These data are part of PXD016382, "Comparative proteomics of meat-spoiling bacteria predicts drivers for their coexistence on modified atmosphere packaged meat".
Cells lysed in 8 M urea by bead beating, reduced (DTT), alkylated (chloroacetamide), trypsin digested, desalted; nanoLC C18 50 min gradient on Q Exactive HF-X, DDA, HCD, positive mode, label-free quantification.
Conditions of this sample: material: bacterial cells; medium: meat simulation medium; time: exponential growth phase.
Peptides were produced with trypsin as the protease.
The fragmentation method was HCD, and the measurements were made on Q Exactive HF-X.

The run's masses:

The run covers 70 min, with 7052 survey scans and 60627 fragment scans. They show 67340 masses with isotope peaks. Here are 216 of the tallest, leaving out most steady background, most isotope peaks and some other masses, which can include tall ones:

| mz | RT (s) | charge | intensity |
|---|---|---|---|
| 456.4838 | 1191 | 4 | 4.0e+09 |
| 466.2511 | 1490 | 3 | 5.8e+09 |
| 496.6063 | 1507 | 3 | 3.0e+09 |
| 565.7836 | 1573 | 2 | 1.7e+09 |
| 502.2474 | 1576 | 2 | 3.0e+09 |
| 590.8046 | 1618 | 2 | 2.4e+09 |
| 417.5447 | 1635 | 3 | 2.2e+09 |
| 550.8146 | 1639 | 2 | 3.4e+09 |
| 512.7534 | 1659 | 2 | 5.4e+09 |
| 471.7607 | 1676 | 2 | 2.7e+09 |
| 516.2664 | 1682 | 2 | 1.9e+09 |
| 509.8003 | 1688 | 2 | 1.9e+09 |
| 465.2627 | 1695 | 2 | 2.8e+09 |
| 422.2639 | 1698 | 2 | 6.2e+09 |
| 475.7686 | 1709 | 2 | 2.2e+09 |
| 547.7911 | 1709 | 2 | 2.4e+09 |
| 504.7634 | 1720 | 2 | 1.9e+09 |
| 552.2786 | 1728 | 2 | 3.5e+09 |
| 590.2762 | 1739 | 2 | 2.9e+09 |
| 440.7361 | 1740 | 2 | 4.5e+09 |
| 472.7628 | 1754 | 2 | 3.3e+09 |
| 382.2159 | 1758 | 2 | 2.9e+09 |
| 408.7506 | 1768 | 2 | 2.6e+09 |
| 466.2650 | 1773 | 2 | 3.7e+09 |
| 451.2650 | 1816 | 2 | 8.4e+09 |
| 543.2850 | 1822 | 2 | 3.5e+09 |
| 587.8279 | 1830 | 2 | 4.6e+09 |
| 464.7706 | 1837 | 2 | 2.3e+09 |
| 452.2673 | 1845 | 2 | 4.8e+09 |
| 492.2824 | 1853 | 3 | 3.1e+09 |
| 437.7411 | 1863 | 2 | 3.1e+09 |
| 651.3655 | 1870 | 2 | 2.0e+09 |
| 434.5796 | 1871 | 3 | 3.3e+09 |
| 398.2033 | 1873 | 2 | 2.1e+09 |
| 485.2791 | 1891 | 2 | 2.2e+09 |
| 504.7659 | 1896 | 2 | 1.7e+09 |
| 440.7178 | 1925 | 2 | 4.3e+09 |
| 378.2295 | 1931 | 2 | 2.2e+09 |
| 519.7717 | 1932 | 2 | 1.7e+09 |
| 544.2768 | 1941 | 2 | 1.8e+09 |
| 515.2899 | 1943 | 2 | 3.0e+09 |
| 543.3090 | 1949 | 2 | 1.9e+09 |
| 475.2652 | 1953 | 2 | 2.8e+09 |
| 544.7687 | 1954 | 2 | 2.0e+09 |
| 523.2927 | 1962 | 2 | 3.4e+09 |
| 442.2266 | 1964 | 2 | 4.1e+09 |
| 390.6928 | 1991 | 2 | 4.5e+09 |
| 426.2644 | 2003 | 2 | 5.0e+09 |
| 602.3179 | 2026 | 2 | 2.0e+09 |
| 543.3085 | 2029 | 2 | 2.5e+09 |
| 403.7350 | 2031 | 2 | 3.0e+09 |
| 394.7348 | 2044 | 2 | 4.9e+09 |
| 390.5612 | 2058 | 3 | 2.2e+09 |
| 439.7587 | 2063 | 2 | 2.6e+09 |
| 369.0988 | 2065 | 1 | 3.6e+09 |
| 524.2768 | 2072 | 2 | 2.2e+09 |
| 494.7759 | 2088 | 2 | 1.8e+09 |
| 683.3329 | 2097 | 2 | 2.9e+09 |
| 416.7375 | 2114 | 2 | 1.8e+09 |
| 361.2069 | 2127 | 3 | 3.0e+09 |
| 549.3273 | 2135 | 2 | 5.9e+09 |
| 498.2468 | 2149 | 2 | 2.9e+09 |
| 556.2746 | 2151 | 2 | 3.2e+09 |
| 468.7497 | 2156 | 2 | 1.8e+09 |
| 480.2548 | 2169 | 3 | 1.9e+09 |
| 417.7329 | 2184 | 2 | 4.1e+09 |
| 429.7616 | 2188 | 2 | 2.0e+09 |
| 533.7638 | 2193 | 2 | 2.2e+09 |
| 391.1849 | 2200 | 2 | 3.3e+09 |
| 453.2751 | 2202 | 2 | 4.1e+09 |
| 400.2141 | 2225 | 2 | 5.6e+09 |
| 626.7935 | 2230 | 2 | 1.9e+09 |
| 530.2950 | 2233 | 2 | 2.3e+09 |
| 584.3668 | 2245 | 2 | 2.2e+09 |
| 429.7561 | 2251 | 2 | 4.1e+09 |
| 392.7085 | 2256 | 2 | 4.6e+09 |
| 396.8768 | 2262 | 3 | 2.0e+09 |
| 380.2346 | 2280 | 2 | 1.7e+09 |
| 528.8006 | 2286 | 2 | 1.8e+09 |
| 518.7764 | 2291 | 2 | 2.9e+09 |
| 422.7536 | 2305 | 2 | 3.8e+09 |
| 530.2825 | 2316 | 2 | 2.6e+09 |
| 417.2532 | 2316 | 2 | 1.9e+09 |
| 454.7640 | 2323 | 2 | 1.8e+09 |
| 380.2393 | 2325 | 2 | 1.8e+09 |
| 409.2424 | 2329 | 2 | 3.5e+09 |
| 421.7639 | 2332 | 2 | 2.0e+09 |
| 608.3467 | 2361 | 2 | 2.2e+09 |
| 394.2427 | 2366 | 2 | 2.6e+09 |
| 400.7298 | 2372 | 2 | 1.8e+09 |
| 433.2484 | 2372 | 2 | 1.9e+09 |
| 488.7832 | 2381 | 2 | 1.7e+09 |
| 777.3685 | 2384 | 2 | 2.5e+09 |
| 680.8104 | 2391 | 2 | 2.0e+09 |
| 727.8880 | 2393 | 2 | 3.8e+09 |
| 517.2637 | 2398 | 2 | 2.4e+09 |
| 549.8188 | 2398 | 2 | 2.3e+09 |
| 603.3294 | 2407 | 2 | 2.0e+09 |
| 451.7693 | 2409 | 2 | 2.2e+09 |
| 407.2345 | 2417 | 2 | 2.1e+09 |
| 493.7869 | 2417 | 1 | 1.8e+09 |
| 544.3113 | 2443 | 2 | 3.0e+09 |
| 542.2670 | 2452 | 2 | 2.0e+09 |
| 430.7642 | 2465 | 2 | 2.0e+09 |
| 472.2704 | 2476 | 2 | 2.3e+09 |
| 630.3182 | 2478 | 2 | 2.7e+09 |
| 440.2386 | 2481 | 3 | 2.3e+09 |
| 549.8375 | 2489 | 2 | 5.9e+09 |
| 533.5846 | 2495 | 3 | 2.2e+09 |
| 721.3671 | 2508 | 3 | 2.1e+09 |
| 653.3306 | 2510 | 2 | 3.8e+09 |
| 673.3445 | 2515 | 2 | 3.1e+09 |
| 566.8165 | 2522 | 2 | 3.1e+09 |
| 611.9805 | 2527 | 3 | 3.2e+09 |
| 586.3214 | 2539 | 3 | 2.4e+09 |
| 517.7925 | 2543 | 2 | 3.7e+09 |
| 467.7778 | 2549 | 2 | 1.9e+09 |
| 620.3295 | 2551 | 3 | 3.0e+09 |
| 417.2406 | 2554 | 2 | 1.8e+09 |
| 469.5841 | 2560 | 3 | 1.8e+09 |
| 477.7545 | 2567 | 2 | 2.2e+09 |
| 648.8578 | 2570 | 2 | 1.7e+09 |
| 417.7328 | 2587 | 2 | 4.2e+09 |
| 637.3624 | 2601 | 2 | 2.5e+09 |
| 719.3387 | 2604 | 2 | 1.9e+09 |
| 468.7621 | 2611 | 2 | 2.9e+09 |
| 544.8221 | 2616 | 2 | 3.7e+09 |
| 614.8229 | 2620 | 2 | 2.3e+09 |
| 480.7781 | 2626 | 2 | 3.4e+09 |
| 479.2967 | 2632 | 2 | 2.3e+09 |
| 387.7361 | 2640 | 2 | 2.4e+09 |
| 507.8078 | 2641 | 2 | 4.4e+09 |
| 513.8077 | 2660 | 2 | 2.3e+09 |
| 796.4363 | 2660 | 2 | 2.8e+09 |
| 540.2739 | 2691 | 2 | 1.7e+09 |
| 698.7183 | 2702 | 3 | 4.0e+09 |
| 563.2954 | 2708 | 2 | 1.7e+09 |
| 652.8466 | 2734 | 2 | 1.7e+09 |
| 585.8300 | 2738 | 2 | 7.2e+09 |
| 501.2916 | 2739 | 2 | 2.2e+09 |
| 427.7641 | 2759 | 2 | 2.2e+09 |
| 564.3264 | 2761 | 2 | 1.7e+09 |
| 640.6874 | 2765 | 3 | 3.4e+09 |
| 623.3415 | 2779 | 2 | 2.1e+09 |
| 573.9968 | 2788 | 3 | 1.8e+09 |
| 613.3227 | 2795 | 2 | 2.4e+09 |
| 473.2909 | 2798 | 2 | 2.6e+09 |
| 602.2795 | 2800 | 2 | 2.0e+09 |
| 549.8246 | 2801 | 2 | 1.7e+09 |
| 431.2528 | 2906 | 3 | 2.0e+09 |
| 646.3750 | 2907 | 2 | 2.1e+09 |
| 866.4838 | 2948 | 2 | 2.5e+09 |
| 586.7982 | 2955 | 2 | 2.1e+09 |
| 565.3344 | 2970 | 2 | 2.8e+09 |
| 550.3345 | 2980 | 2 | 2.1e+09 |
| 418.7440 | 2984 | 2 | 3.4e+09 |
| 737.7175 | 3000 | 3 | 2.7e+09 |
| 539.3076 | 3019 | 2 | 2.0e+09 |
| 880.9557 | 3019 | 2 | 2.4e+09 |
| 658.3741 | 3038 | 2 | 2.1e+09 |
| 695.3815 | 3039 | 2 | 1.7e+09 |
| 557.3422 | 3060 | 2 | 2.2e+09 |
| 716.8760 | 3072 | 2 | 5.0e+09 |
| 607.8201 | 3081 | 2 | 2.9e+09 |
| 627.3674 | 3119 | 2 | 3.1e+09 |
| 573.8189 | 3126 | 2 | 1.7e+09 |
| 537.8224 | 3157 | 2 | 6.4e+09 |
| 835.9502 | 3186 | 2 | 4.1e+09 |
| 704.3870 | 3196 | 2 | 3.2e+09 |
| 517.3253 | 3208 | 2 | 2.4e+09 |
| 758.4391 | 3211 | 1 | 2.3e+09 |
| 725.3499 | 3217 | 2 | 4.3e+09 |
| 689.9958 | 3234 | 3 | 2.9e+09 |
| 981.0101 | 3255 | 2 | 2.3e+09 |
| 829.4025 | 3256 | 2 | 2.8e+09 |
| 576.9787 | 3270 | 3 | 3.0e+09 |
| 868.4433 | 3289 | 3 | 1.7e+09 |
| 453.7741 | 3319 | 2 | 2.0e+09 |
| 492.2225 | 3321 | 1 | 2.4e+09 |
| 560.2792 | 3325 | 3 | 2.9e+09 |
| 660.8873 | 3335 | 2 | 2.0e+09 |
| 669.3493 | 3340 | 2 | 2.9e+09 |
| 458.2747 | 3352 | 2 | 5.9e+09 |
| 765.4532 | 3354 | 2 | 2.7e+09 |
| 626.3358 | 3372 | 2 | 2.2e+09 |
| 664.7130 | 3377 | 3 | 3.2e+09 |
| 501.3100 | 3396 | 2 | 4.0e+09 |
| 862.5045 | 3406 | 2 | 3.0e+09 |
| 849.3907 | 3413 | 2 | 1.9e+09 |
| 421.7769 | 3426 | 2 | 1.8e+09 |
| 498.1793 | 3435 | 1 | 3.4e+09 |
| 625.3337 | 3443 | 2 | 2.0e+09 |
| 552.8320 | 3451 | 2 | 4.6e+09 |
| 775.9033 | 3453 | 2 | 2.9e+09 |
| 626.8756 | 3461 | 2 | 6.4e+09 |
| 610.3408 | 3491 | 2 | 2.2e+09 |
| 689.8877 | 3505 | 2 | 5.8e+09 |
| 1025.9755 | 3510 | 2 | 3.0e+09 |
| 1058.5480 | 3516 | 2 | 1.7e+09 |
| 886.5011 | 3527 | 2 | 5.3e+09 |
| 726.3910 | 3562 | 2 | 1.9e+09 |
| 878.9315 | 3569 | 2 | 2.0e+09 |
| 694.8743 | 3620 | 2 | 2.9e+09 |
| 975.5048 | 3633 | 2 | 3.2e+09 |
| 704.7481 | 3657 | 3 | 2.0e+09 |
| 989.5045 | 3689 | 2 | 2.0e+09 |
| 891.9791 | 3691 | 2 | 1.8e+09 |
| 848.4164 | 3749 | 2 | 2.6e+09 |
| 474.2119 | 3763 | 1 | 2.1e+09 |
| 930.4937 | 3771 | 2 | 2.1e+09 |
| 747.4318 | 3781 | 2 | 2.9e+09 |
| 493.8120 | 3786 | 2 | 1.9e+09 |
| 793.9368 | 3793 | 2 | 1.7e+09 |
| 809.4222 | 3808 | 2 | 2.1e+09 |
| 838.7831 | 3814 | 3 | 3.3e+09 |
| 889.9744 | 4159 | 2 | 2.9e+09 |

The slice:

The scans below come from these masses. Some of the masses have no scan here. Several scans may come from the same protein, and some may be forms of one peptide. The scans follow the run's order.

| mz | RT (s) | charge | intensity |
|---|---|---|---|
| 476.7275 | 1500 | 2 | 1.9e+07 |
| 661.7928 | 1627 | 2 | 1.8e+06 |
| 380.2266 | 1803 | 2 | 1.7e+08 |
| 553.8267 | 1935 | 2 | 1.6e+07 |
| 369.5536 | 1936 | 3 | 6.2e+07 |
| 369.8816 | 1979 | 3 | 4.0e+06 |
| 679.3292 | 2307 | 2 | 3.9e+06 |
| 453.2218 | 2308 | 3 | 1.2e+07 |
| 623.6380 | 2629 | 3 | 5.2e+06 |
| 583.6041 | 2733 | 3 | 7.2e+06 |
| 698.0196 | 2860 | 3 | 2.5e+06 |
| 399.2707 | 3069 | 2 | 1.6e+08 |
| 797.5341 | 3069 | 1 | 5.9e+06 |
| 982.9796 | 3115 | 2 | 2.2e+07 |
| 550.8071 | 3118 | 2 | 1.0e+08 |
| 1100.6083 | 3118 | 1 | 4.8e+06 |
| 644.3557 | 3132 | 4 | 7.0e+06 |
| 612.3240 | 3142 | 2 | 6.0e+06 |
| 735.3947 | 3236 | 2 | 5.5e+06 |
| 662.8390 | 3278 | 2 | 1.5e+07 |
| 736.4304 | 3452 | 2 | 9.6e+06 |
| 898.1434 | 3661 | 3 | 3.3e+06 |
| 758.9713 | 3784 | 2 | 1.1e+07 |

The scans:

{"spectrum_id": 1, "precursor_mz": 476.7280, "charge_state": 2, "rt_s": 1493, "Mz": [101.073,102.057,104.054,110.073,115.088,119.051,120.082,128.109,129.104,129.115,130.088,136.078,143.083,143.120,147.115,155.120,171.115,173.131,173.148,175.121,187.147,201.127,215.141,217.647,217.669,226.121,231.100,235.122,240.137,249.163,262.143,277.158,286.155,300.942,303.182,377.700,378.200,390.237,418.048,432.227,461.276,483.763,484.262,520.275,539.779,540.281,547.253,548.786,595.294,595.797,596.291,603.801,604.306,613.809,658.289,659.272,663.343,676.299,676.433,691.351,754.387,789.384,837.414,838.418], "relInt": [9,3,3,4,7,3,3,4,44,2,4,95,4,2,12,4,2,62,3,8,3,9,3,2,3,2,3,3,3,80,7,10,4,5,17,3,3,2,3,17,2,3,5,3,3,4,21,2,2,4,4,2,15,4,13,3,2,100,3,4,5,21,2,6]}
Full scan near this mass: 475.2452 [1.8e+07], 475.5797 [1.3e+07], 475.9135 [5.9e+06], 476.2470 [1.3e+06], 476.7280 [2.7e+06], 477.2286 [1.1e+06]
Candidates:
  YIEDEQR (almost certain)
Labelled peaks:
175.121 y1 +R
303.182 y2 +Q
432.227 y3 +E
547.253 y4 +D
676.299 y5 +E
789.384 y6 +I
277.158 b2 +YI
286.155 y2-17
658.289 y5-18
659.272 y5-17
249.163 a2
101.073 Imm-Q
102.057 Imm-E
129.115 Imm-R
136.078 Imm-Y

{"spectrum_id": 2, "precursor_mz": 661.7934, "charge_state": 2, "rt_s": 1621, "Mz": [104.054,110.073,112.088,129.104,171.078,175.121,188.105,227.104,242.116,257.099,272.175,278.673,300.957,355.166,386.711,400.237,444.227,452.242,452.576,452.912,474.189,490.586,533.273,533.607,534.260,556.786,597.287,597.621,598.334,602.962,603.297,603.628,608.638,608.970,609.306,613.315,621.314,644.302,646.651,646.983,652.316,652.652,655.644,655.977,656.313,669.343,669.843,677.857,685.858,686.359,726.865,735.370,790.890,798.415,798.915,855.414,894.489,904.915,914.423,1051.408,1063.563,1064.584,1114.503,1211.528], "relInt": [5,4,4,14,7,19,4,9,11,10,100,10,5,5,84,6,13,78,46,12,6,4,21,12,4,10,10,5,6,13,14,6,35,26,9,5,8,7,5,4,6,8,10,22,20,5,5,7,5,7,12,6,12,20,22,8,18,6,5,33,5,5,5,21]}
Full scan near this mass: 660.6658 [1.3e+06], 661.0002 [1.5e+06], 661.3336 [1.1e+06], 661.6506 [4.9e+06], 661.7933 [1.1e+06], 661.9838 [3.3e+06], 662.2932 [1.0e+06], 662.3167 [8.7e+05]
Candidates:
  KDDN[+0.9840]NSNFDPR (about even)
  KDDNN[+0.9840]SNFDPR (less likely)
Localization is not certain.
Labelled peaks, taking the likeliest candidate:
175.121 y1 +R
272.175 y2 +P
474.189 b4
1051.408 b9
227.104 b2-17
112.088 Imm-R-17

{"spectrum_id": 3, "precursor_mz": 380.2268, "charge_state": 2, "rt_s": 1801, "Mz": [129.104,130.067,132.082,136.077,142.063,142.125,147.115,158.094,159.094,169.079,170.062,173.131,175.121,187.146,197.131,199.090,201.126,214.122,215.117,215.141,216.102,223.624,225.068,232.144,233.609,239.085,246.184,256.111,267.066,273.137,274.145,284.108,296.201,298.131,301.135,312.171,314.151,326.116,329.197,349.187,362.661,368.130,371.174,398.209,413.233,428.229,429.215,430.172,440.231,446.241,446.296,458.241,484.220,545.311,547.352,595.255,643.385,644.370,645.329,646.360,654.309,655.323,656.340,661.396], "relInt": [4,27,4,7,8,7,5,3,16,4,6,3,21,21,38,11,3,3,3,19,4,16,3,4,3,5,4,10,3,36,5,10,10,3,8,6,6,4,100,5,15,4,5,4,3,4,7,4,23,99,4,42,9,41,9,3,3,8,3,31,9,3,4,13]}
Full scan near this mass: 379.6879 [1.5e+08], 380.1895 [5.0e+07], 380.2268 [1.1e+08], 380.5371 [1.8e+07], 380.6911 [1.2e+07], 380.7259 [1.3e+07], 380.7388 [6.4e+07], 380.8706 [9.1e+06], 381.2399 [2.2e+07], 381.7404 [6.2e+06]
Candidates:
  ITVPSSR (almost certain)
Labelled peaks:
175.121 y1 +R
349.187 y3 +SS
446.241 y4 +P
223.624 y4^2
545.311 y5 +V
646.360 y6 +T
215.141 b2 +IT
158.094 y1-17
428.229 y4-18
429.215 y4-17
197.131 b2-18
296.201 b3-18
187.146 a2

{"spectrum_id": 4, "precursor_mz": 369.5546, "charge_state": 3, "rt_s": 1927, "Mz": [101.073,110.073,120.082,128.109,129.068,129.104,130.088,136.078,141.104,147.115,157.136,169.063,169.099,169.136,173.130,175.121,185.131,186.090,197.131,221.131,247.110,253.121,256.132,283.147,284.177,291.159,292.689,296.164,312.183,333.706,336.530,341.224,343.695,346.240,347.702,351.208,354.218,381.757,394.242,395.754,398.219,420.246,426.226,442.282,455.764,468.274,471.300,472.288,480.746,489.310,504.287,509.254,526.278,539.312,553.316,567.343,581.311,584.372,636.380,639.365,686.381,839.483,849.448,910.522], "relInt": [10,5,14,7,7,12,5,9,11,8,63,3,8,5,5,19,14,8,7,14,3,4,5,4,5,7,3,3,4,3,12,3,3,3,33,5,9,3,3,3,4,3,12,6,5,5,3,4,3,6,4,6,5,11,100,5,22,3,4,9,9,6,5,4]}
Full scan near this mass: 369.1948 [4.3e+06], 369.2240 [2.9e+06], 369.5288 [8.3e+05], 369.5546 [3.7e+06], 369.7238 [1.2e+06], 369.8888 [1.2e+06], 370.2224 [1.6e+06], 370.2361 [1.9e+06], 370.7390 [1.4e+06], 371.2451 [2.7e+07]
Candidates:
  VPASILQNHK (highly likely)
Labelled peaks:
147.115 y1 +K
284.177 y2 +H
398.219 y3 +N
526.278 y4 +Q
639.365 y5 +L
839.483 y7 +SI
420.246 y7^2
910.522 y8 +A
455.764 y8^2
504.287 y9^2 +P
336.530 y9^3
197.131 b2 +VP
129.104 y1-18
130.088 y1-17
509.254 y4-17
169.136 a2
101.073 Imm-Q
110.073 Imm-H
Probable co-eluting peptide: AGQYFINHR [z=3] - b2 129.068, y1 175.121, y2 312.183, y3 426.226, y4 539.312, y5 686.381, y6 849.448

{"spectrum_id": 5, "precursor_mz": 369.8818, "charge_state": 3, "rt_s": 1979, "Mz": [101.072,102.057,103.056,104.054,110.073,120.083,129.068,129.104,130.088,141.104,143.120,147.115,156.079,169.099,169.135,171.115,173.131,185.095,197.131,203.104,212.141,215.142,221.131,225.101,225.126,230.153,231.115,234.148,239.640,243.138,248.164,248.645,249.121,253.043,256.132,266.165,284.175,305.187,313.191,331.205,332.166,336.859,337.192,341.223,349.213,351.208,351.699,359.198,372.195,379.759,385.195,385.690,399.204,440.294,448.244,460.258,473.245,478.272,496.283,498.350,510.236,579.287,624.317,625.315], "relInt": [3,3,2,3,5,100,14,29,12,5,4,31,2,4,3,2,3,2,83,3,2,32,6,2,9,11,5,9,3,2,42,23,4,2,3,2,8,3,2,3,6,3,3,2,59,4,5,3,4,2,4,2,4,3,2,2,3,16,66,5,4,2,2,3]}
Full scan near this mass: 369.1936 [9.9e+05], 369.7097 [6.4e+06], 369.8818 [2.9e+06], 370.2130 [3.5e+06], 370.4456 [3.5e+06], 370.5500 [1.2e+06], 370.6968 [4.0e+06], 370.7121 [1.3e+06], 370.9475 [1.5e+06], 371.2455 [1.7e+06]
Candidates: none found

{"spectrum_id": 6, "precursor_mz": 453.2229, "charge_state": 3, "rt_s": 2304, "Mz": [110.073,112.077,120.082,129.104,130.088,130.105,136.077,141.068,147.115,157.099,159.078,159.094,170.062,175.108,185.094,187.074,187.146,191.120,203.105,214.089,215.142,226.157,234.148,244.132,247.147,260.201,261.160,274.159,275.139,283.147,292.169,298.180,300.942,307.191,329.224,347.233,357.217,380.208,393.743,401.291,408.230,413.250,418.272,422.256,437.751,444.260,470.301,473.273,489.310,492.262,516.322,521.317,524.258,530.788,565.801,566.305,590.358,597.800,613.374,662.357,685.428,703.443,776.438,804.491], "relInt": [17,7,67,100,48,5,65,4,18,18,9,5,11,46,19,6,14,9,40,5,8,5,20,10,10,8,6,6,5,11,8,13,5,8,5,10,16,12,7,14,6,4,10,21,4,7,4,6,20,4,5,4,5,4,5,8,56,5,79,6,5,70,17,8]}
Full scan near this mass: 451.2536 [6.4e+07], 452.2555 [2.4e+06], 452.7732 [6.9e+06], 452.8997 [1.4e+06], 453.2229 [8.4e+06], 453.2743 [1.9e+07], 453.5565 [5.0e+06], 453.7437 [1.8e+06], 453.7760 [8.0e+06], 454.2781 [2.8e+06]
Candidates:
  YFM[+15.9949]NQHLFNK (almost certain)
Labelled peaks:
147.115 y1 +K
261.160 y2 +N
408.230 y3 +F
521.317 y4 +L
524.258 y8^2
597.800 y9^2 +F
129.104 y1-18
130.088 y1-17
244.132 y2-17
492.262 y8-64^2
565.801 y9-64^2
283.147 a2
110.073 Imm-H
120.082 Imm-F
136.077 Imm-Y
Probable co-eluting peptide: TTLTAAISK [z=2] - b2 203.105, y2 234.148, y3 347.233, y4 418.272, y5 489.310, y6 590.358, y7 703.443, y8 804.491

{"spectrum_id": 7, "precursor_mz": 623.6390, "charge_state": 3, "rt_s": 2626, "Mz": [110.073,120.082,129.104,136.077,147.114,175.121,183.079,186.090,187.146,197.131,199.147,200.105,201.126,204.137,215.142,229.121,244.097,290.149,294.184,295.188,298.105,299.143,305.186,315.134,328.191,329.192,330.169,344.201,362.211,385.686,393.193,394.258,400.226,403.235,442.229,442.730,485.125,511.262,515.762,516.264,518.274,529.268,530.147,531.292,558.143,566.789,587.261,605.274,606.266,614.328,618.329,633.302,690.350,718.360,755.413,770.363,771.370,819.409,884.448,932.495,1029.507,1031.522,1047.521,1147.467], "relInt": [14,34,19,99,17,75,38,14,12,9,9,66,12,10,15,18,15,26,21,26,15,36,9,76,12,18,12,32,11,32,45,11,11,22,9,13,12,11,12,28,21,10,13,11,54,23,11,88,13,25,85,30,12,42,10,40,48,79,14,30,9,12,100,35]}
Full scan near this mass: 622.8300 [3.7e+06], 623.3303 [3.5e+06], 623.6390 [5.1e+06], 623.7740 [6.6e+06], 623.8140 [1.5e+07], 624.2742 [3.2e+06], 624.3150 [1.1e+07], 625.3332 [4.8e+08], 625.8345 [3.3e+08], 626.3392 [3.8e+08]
Candidates:
  YYDNEDLSLHAEITGK as its M+1 isotope (more likely than not)
Labelled peaks:
147.114 y1 +K
204.137 y2 +G
305.186 y3 +T
755.413 y7
129.104 y1-18
201.126 y4-17^2
299.143 a2
110.073 Imm-H
136.077 Imm-Y

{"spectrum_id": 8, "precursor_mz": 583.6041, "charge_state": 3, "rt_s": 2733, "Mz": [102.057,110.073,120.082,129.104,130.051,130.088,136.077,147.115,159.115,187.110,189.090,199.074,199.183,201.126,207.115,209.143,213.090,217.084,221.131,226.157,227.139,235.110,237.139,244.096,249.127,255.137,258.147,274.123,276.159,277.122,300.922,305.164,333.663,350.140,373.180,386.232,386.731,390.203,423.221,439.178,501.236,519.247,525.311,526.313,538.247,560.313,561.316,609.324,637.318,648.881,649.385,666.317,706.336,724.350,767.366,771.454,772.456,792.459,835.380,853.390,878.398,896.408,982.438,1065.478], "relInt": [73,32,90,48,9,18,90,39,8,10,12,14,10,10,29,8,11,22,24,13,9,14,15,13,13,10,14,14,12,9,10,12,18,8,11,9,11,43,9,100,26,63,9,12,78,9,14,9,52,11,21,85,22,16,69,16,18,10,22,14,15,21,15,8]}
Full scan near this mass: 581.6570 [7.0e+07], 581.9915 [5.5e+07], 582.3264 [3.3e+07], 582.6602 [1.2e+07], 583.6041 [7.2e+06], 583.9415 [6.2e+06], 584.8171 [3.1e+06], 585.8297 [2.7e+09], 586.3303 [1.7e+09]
Candidates:
  DWHVVSEETFENEK (almost certain)
Labelled peaks:
147.115 y1 +K
276.159 y2 +E
390.203 y3 +N
519.247 y4 +E
666.317 y5 +F
333.663 y5^2
767.366 y6 +T
896.408 y7 +E
439.178 b3 +DWH
538.247 b4 +V
637.318 b5 +V
724.350 b6 +S
853.390 b7 +E
982.438 b8 +E
129.104 y1-18
130.088 y1-17
258.147 y2-18
373.180 y3-17
501.236 y4-18
878.398 y7-18
706.336 b6-18
835.380 b7-18
1065.478 b9-18
274.123 a2
609.324 a5
159.115 VS-28 internal
187.110 VS internal
189.090 SE-28 internal
199.074 SE-18 internal
209.143 HV-28 internal
217.084 SE internal
221.131 TF-28 internal
237.139 HV internal
244.096 EN internal
249.127 TF internal
277.122 FE internal
423.221 WHV internal
102.057 Imm-E
110.073 Imm-H
120.082 Imm-F

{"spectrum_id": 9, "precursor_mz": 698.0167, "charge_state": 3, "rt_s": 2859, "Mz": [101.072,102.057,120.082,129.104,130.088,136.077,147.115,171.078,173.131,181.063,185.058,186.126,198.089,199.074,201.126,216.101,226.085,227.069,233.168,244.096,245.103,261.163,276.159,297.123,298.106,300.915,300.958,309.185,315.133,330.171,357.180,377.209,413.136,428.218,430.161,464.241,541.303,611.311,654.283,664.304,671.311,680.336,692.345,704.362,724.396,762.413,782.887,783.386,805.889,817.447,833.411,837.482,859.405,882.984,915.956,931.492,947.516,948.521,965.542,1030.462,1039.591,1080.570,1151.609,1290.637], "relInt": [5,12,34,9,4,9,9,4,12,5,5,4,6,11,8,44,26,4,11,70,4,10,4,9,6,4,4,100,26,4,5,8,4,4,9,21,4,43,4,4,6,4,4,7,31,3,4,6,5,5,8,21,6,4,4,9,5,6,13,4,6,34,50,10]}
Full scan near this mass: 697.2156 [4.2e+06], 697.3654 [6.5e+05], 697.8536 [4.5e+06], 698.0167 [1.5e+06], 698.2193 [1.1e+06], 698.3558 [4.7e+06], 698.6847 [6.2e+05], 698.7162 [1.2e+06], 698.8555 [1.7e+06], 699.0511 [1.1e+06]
Candidates:
  QNALTFDEELNLEDNAKK (highly likely)
Labelled peaks:
147.115 y1 +K
704.362 y6
817.447 y7 +L
931.492 y8 +N
782.887 y13^2
833.411 y14^2 +T
129.104 y1-18
130.088 y1-17
226.085 b2-17
297.123 b3-17
1030.462 b9-18
101.072 a1
692.345 prec-17^3
102.057 Imm-E
120.082 Imm-F
783.386 y13^2 13C
Probable co-eluting peptide: NEADQLIFSTEK [z=2] - b2 244.096, y2 276.159, b3 315.133, y3 377.209, b4 430.161, y4 464.241, y5 611.311, b6 671.311, y6 724.396, y7 837.482, y8 965.542, y9 1080.570, y10 1151.609

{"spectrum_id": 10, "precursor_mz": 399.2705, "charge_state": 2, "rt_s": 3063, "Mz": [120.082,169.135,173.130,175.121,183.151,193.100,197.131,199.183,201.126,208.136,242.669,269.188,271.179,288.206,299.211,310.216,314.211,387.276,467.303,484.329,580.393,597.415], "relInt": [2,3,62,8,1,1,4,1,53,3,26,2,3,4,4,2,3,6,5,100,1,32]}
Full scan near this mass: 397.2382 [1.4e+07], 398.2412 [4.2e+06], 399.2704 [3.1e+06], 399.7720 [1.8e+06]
Candidates:
  SLLPVIR (almost certain)
Labelled peaks:
175.121 y1 +R
288.206 y2 +I
387.276 y3 +V
484.329 y4 +P
242.669 y4^2
597.415 y5 +L
299.211 y5^2
201.126 b2 +SL
314.211 b3 +L
271.179 y2-17
467.303 y4-17
580.393 y5-17
173.130 a2
169.135 PV-28 internal
197.131 PV internal
310.216 LPV internal

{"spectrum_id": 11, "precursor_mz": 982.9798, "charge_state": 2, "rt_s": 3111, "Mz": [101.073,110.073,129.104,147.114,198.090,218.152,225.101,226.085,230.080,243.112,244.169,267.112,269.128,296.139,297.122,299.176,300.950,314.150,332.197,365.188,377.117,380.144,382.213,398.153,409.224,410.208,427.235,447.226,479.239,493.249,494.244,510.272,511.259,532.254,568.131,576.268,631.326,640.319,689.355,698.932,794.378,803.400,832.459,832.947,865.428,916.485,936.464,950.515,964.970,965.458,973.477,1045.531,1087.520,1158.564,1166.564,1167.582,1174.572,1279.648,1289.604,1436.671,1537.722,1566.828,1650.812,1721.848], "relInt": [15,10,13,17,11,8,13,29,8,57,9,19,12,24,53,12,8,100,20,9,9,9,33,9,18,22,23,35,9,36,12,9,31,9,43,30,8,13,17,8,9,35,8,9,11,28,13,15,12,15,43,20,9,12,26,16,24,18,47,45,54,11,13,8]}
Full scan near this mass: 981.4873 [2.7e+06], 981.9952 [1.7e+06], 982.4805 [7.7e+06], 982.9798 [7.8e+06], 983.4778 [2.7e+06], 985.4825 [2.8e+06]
Candidates:
  QNALTFDEELNLEDNAK as its M+1 isotope (almost certain)
Labelled peaks:
147.114 y1 +K
218.152 y2 +A
332.197 y3 +N
447.226 y4 +D
576.268 y5 +E
689.355 y6 +L
803.400 y7 +N
916.485 y8 +L
1045.531 y9 +E
1174.572 y10 +E
1289.604 y11 +D
1436.671 y12 +F
1537.722 y13 +T
1650.812 y14 +L
1721.848 y15 +A
243.112 b2 +QN
314.150 b3 +A
427.235 b4 +L
129.104 y1-18
225.101 b2-18
226.085 b2-17
296.139 b3-18
297.122 b3-17
409.224 b4-18
410.208 b4-17
510.272 b5-18
511.259 b5-17
101.073 a1
973.477 prec-18^2
230.080 DN internal
299.176 NAL internal

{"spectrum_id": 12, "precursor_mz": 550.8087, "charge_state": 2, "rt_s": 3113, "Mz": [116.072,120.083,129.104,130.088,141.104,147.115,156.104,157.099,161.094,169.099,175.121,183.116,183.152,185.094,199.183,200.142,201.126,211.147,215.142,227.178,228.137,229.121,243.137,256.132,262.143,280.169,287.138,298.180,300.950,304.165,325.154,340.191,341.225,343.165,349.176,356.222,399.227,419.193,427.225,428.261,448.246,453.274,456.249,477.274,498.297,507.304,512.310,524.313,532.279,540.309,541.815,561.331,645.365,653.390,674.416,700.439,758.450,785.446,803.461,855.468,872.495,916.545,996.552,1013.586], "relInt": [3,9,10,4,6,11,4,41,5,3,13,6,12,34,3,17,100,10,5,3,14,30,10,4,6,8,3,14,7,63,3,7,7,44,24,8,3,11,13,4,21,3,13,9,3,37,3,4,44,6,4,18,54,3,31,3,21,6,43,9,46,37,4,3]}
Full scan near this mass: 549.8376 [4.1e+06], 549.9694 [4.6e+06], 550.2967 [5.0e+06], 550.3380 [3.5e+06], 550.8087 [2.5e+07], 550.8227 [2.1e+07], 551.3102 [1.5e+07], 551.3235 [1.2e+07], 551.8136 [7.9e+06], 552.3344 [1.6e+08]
Candidates:
  DINLIIDER (almost certain)
Labelled peaks:
175.121 y1 +R
304.165 y2 +E
419.193 y3 +D
532.279 y4 +I
645.365 y5 +I
758.450 y6 +L
872.495 y7 +N
229.121 b2 +DI
343.165 b3 +N
456.249 b4 +L
287.138 y2-17
855.468 y7-17
325.154 b3-18
201.126 a2
199.183 LI-28 internal
200.142 IN-28 internal
227.178 LI internal
228.137 IN internal
341.225 INL internal
Probable co-eluting peptide: SPLELIVSDK [z=2] - y1 147.115, b2 185.094, y2 262.143, b3 298.180, y3 349.176, b4 427.225, y4 448.246, b5 540.309, y5 561.331, b6 653.390, y6 674.416, y7 803.461, y8 916.545

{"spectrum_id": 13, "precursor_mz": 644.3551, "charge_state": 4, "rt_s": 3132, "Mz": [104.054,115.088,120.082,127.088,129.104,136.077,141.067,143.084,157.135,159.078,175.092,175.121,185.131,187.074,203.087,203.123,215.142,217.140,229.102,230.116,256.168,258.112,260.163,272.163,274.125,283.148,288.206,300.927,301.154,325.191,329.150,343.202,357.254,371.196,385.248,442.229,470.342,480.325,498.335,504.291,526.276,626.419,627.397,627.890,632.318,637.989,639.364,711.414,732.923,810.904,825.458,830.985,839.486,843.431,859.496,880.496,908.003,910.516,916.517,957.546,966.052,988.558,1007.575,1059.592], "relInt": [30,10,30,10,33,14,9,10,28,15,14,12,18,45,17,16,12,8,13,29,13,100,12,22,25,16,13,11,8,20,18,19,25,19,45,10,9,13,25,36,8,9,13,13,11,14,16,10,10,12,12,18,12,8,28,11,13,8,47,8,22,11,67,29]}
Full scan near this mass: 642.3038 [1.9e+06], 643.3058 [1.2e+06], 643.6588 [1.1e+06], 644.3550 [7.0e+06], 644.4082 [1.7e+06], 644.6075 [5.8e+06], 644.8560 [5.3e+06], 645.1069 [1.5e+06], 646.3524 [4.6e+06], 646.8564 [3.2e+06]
Compared with scan 4, the neutral mass is about 1467.75 Da heavier. Shared peaks include scan 4's y4, y5, y7, y8 and y9^2.
Candidates:
  ADAIAAMVNGPVTEKVPASILQNHK (almost certain)
Labelled peaks:
526.276 y4
639.364 y5 +L
839.486 y7 +SI
910.516 y8 +A
1007.575 y9 +P
504.291 y9^2
732.923 y13^2
830.985 y15^2 +PV
859.496 y16^2 +G
916.517 y17^2 +N
966.052 y18^2 +V
187.074 b2 +AD
258.112 b3 +A
371.196 b4 +I
129.104 y1-18
908.003 y17-17^2
957.546 y18-17^2
159.078 a2
230.116 a3
343.202 a4
115.088 AA-28 internal
143.084 AA internal
157.135 AI-28 internal
175.092 AM-28 internal
185.131 AI internal
203.087 AM internal
256.168 AIA internal
272.163 ASI internal
274.125 AAM internal
385.248 ASIL internal
104.054 Imm-M

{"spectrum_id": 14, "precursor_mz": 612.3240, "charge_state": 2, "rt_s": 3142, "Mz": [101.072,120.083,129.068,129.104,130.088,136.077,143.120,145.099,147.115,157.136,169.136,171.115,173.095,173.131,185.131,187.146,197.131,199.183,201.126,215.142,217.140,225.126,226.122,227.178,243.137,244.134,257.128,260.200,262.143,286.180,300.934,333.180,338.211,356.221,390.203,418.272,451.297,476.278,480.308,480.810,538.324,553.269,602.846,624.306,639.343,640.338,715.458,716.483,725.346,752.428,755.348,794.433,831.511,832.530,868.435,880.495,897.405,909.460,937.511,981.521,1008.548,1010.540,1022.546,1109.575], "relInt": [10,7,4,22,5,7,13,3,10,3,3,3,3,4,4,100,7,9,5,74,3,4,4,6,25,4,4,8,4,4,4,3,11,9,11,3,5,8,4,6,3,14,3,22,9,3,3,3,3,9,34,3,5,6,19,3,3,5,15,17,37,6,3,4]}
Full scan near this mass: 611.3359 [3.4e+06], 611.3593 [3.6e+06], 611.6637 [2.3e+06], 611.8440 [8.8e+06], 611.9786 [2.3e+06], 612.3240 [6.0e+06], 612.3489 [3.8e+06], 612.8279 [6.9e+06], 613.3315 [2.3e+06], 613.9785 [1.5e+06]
Candidates:
  EILLMAYGADK (highly likely)
Labelled peaks:
147.115 y1 +K
262.143 y2 +D
333.180 y3 +A
390.203 y4 +G
553.269 y5 +Y
624.306 y6 +A
755.348 y7 +M
868.435 y8 +L
981.521 y9 +L
243.137 b2 +EI
356.221 b3 +L
129.104 y1-18
130.088 y1-17
244.134 y2-18
225.126 b2-18
338.211 b3-18
451.297 b4-18
215.142 a2
101.072 GA-28 internal
129.068 GA internal
199.183 IL-28 internal
227.178 IL internal
136.077 Imm-Y
Probable co-eluting peptide: TLAGQLYSELK [z=2] - y2 260.200, b3 286.180, y4 476.278, y5 639.343, y6 752.428, y8 937.511, y9 1008.548

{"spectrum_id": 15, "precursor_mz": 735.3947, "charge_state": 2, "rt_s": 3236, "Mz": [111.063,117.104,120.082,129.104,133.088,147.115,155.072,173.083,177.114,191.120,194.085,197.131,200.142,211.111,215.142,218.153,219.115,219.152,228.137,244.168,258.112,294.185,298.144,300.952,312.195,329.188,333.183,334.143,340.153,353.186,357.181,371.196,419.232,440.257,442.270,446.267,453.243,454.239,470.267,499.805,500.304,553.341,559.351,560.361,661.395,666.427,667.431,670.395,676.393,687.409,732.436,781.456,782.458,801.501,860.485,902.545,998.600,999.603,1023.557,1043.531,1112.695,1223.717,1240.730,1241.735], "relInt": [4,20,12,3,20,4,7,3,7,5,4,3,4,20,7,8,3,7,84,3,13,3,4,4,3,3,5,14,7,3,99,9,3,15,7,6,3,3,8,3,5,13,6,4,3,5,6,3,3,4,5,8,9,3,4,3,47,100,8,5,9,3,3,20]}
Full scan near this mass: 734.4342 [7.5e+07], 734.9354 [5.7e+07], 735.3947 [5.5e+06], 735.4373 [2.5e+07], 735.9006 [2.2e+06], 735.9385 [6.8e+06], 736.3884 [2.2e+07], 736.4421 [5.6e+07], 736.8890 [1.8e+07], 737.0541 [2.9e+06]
Candidates:
  AFDIYQAALSSGVK (highly likely)
Labelled peaks:
147.115 y1 +K
661.395 y7
732.436 y8 +A
860.485 y9 +Q
1023.557 y10 +Y
219.115 b2 +AF
334.143 b3 +D
129.104 y1-18
191.120 a2
120.082 Imm-F

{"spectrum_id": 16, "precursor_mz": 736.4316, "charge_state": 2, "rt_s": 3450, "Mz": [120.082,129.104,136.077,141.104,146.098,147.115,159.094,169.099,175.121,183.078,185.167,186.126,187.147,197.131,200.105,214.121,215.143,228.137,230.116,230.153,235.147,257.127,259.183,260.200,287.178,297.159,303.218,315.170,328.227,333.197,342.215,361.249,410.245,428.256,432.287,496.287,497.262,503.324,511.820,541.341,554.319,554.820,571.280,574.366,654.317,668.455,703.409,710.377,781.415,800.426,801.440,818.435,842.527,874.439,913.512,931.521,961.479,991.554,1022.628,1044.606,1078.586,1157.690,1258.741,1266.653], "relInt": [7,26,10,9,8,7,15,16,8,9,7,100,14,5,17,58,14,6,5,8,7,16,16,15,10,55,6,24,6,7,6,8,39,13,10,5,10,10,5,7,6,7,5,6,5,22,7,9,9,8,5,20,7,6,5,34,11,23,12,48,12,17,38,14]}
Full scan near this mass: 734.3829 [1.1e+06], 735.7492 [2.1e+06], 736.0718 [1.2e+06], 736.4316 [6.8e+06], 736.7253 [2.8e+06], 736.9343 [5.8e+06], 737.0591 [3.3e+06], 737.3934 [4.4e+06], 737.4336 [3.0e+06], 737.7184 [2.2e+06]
Candidates:
  NVTIIIDEAAATKL (almost certain)
Labelled peaks:
260.200 y2 +KL
361.249 y3 +T
432.287 y4 +A
503.324 y5 +A
574.366 y6 +A
703.409 y7 +E
818.435 y8 +D
931.521 y9 +I
1044.606 y10 +I
1157.690 y11 +I
1258.741 y12 +T
214.121 b2 +NV
315.170 b3 +T
428.256 b4 +I
541.341 b5 +I
800.426 y8-18
913.512 y9-18
297.159 b3-18
410.245 b4-18
186.126 a2
287.178 a3
187.147 TI-28 internal
197.131 TI-18 internal
215.143 TI internal
230.153 TK internal
328.227 TII internal

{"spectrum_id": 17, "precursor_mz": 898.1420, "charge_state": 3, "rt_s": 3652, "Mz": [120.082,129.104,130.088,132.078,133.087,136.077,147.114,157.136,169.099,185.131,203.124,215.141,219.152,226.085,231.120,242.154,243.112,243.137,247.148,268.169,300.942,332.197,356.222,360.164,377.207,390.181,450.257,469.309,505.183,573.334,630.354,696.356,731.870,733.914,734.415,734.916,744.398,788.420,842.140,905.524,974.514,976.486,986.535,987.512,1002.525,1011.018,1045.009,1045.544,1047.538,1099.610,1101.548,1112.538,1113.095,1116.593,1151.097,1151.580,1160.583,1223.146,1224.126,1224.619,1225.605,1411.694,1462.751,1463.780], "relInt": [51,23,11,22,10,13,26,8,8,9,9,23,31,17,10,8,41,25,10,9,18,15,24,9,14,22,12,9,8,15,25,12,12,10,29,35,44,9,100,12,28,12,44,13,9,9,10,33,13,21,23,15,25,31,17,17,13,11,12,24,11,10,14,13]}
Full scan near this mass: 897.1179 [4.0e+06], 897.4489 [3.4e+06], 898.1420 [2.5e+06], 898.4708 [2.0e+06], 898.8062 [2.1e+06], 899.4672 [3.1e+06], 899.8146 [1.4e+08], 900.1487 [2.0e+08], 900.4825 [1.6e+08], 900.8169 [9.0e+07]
Candidates:
  EILLMAYGADKADAIAAMVNGPVTEK as its M+1 isotope (almost certain)
Labelled peaks:
147.114 y1 +K
377.207 y3 +TE
573.334 y5 +PV
630.354 y6 +G
744.398 y7 +N
974.514 y9 +MV
1045.544 y10 +A
1116.593 y11 +A
1011.018 y20^2
243.137 b2 +EI
356.222 b3 +L
469.309 b4 +L
696.356 b13^2
1462.751 b14 +A
731.870 b14^2
788.420 b15^2 +I
129.104 y1-18
130.088 y1-17
215.141 a2
136.077 Imm-Y

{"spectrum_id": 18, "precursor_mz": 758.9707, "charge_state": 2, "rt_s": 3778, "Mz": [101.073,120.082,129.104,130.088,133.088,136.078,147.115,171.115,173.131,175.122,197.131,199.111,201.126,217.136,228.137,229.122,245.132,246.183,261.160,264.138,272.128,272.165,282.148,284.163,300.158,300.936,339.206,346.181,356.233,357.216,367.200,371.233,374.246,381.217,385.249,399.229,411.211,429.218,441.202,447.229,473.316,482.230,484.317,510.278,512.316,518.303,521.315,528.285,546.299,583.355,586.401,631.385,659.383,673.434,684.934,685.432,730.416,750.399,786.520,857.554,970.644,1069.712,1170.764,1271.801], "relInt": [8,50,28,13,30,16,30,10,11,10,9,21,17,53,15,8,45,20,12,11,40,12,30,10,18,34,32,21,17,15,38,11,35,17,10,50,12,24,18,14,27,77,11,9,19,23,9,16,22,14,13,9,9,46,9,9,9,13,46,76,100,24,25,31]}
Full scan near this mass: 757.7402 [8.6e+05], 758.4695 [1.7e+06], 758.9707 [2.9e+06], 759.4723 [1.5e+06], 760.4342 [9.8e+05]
Candidates:
  FPTTVLALSLVQVK as its M+1 isotope (almost certain)
Labelled peaks:
147.115 y1 +K
246.183 y2 +V
374.246 y3 +Q
473.316 y4 +V
586.401 y5 +L
673.434 y6 +S
786.520 y7 +L
857.554 y8 +A
970.644 y9 +L
1069.712 y10 +V
1170.764 y11 +T
1271.801 y12 +T
684.934 y13^2 +P
245.132 b2 +FP
346.181 b3 +T
447.229 b4 +T
546.299 b5 +V
659.383 b6 +L
730.416 b7 +A
129.104 y1-18
130.088 y1-17
356.233 y3-18
357.216 y3-17
385.249 y7-17^2
429.218 b4-18
528.285 b5-18
217.136 a2
518.303 a5
631.385 a6
171.115 PT-28 internal
173.131 TV-28 internal
199.111 PT internal
201.126 TV internal
228.137 VQ internal
272.165 ALS internal
282.148 PTT-18 internal
300.158 PTT internal
399.229 PTTV internal
512.316 PTTVL internal
583.355 PTTVLA internal
101.073 Imm-Q
120.082 Imm-F
685.432 y13^2 13C

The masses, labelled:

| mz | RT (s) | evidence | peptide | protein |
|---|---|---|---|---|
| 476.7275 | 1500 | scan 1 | YIEDEQR | DUF177 domain-containing protein (A0AB35FXV4) |
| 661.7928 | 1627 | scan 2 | KDDN[+0.9840]NSNFDPR (uncertain) | DUF177 domain-containing protein (A0AB35FXV4), if the peptide is right |
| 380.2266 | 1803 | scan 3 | ITVPSSR | DUF177 domain-containing protein (A0AB35FXV4) |
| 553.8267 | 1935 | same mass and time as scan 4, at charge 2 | VPASILQNHK | nagB |
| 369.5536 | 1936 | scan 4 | VPASILQNHK | nagB |
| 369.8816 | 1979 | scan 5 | unlabelled | - |
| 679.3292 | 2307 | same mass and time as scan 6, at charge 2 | YFM[+15.9949]NQHLFNK | nagB |
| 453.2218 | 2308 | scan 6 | YFM[+15.9949]NQHLFNK | nagB |
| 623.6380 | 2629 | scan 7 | YYDNEDLSLHAEITGK as its M+1 isotope (uncertain) | DUF177 domain-containing protein (A0AB35FXV4), if the peptide is right |
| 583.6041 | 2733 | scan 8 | DWHVVSEETFENEK | DUF177 domain-containing protein (A0AB35FXV4) |
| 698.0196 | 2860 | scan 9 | QNALTFDEELNLEDNAKK | DUF177 domain-containing protein (A0AB35FXV4) |
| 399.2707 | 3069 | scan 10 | SLLPVIR | DUF177 domain-containing protein (A0AB35FXV4) |
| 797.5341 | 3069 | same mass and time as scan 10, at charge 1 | SLLPVIR | DUF177 domain-containing protein (A0AB35FXV4) |
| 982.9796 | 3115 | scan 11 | QNALTFDEELNLEDNAK as its M+1 isotope | DUF177 domain-containing protein (A0AB35FXV4) |
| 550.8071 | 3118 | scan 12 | DINLIIDER | DUF177 domain-containing protein (A0AB35FXV4) |
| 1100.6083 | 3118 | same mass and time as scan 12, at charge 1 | DINLIIDER | DUF177 domain-containing protein (A0AB35FXV4) |
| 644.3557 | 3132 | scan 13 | ADAIAAMVNGPVTEKVPASILQNHK | nagB |
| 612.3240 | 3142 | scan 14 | EILLMAYGADK | nagB |
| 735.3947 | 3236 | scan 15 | AFDIYQAALSSGVK | nagB |
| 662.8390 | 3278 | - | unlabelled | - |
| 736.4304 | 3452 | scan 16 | NVTIIIDEAAATKL | nagB |
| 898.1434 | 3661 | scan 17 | EILLMAYGADKADAIAAMVNGPVTEK as its M+1 isotope | nagB |
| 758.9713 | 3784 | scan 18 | FPTTVLALSLVQVK as its M+1 isotope | DUF177 domain-containing protein (A0AB35FXV4) |

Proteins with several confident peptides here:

- Scans 1, 3, 8, 9, 10, 11, 12 and 18: 8 peptides of DUF177 domain-containing protein (KII88_01650, A0AB35FXV4). These scans cover residues 13-30, 32-45, 66-95 and 147-160 of its 181 residues. Scans 2 and 7 may belong here too.
- Scans 4, 6, 13, 14, 15, 16 and 17: 7 peptides of Glucosamine-6-phosphate deaminase (nagB, A0AB35FYL1). These scans cover residues 16-29, 77-86 and 184-233 of its 233 residues.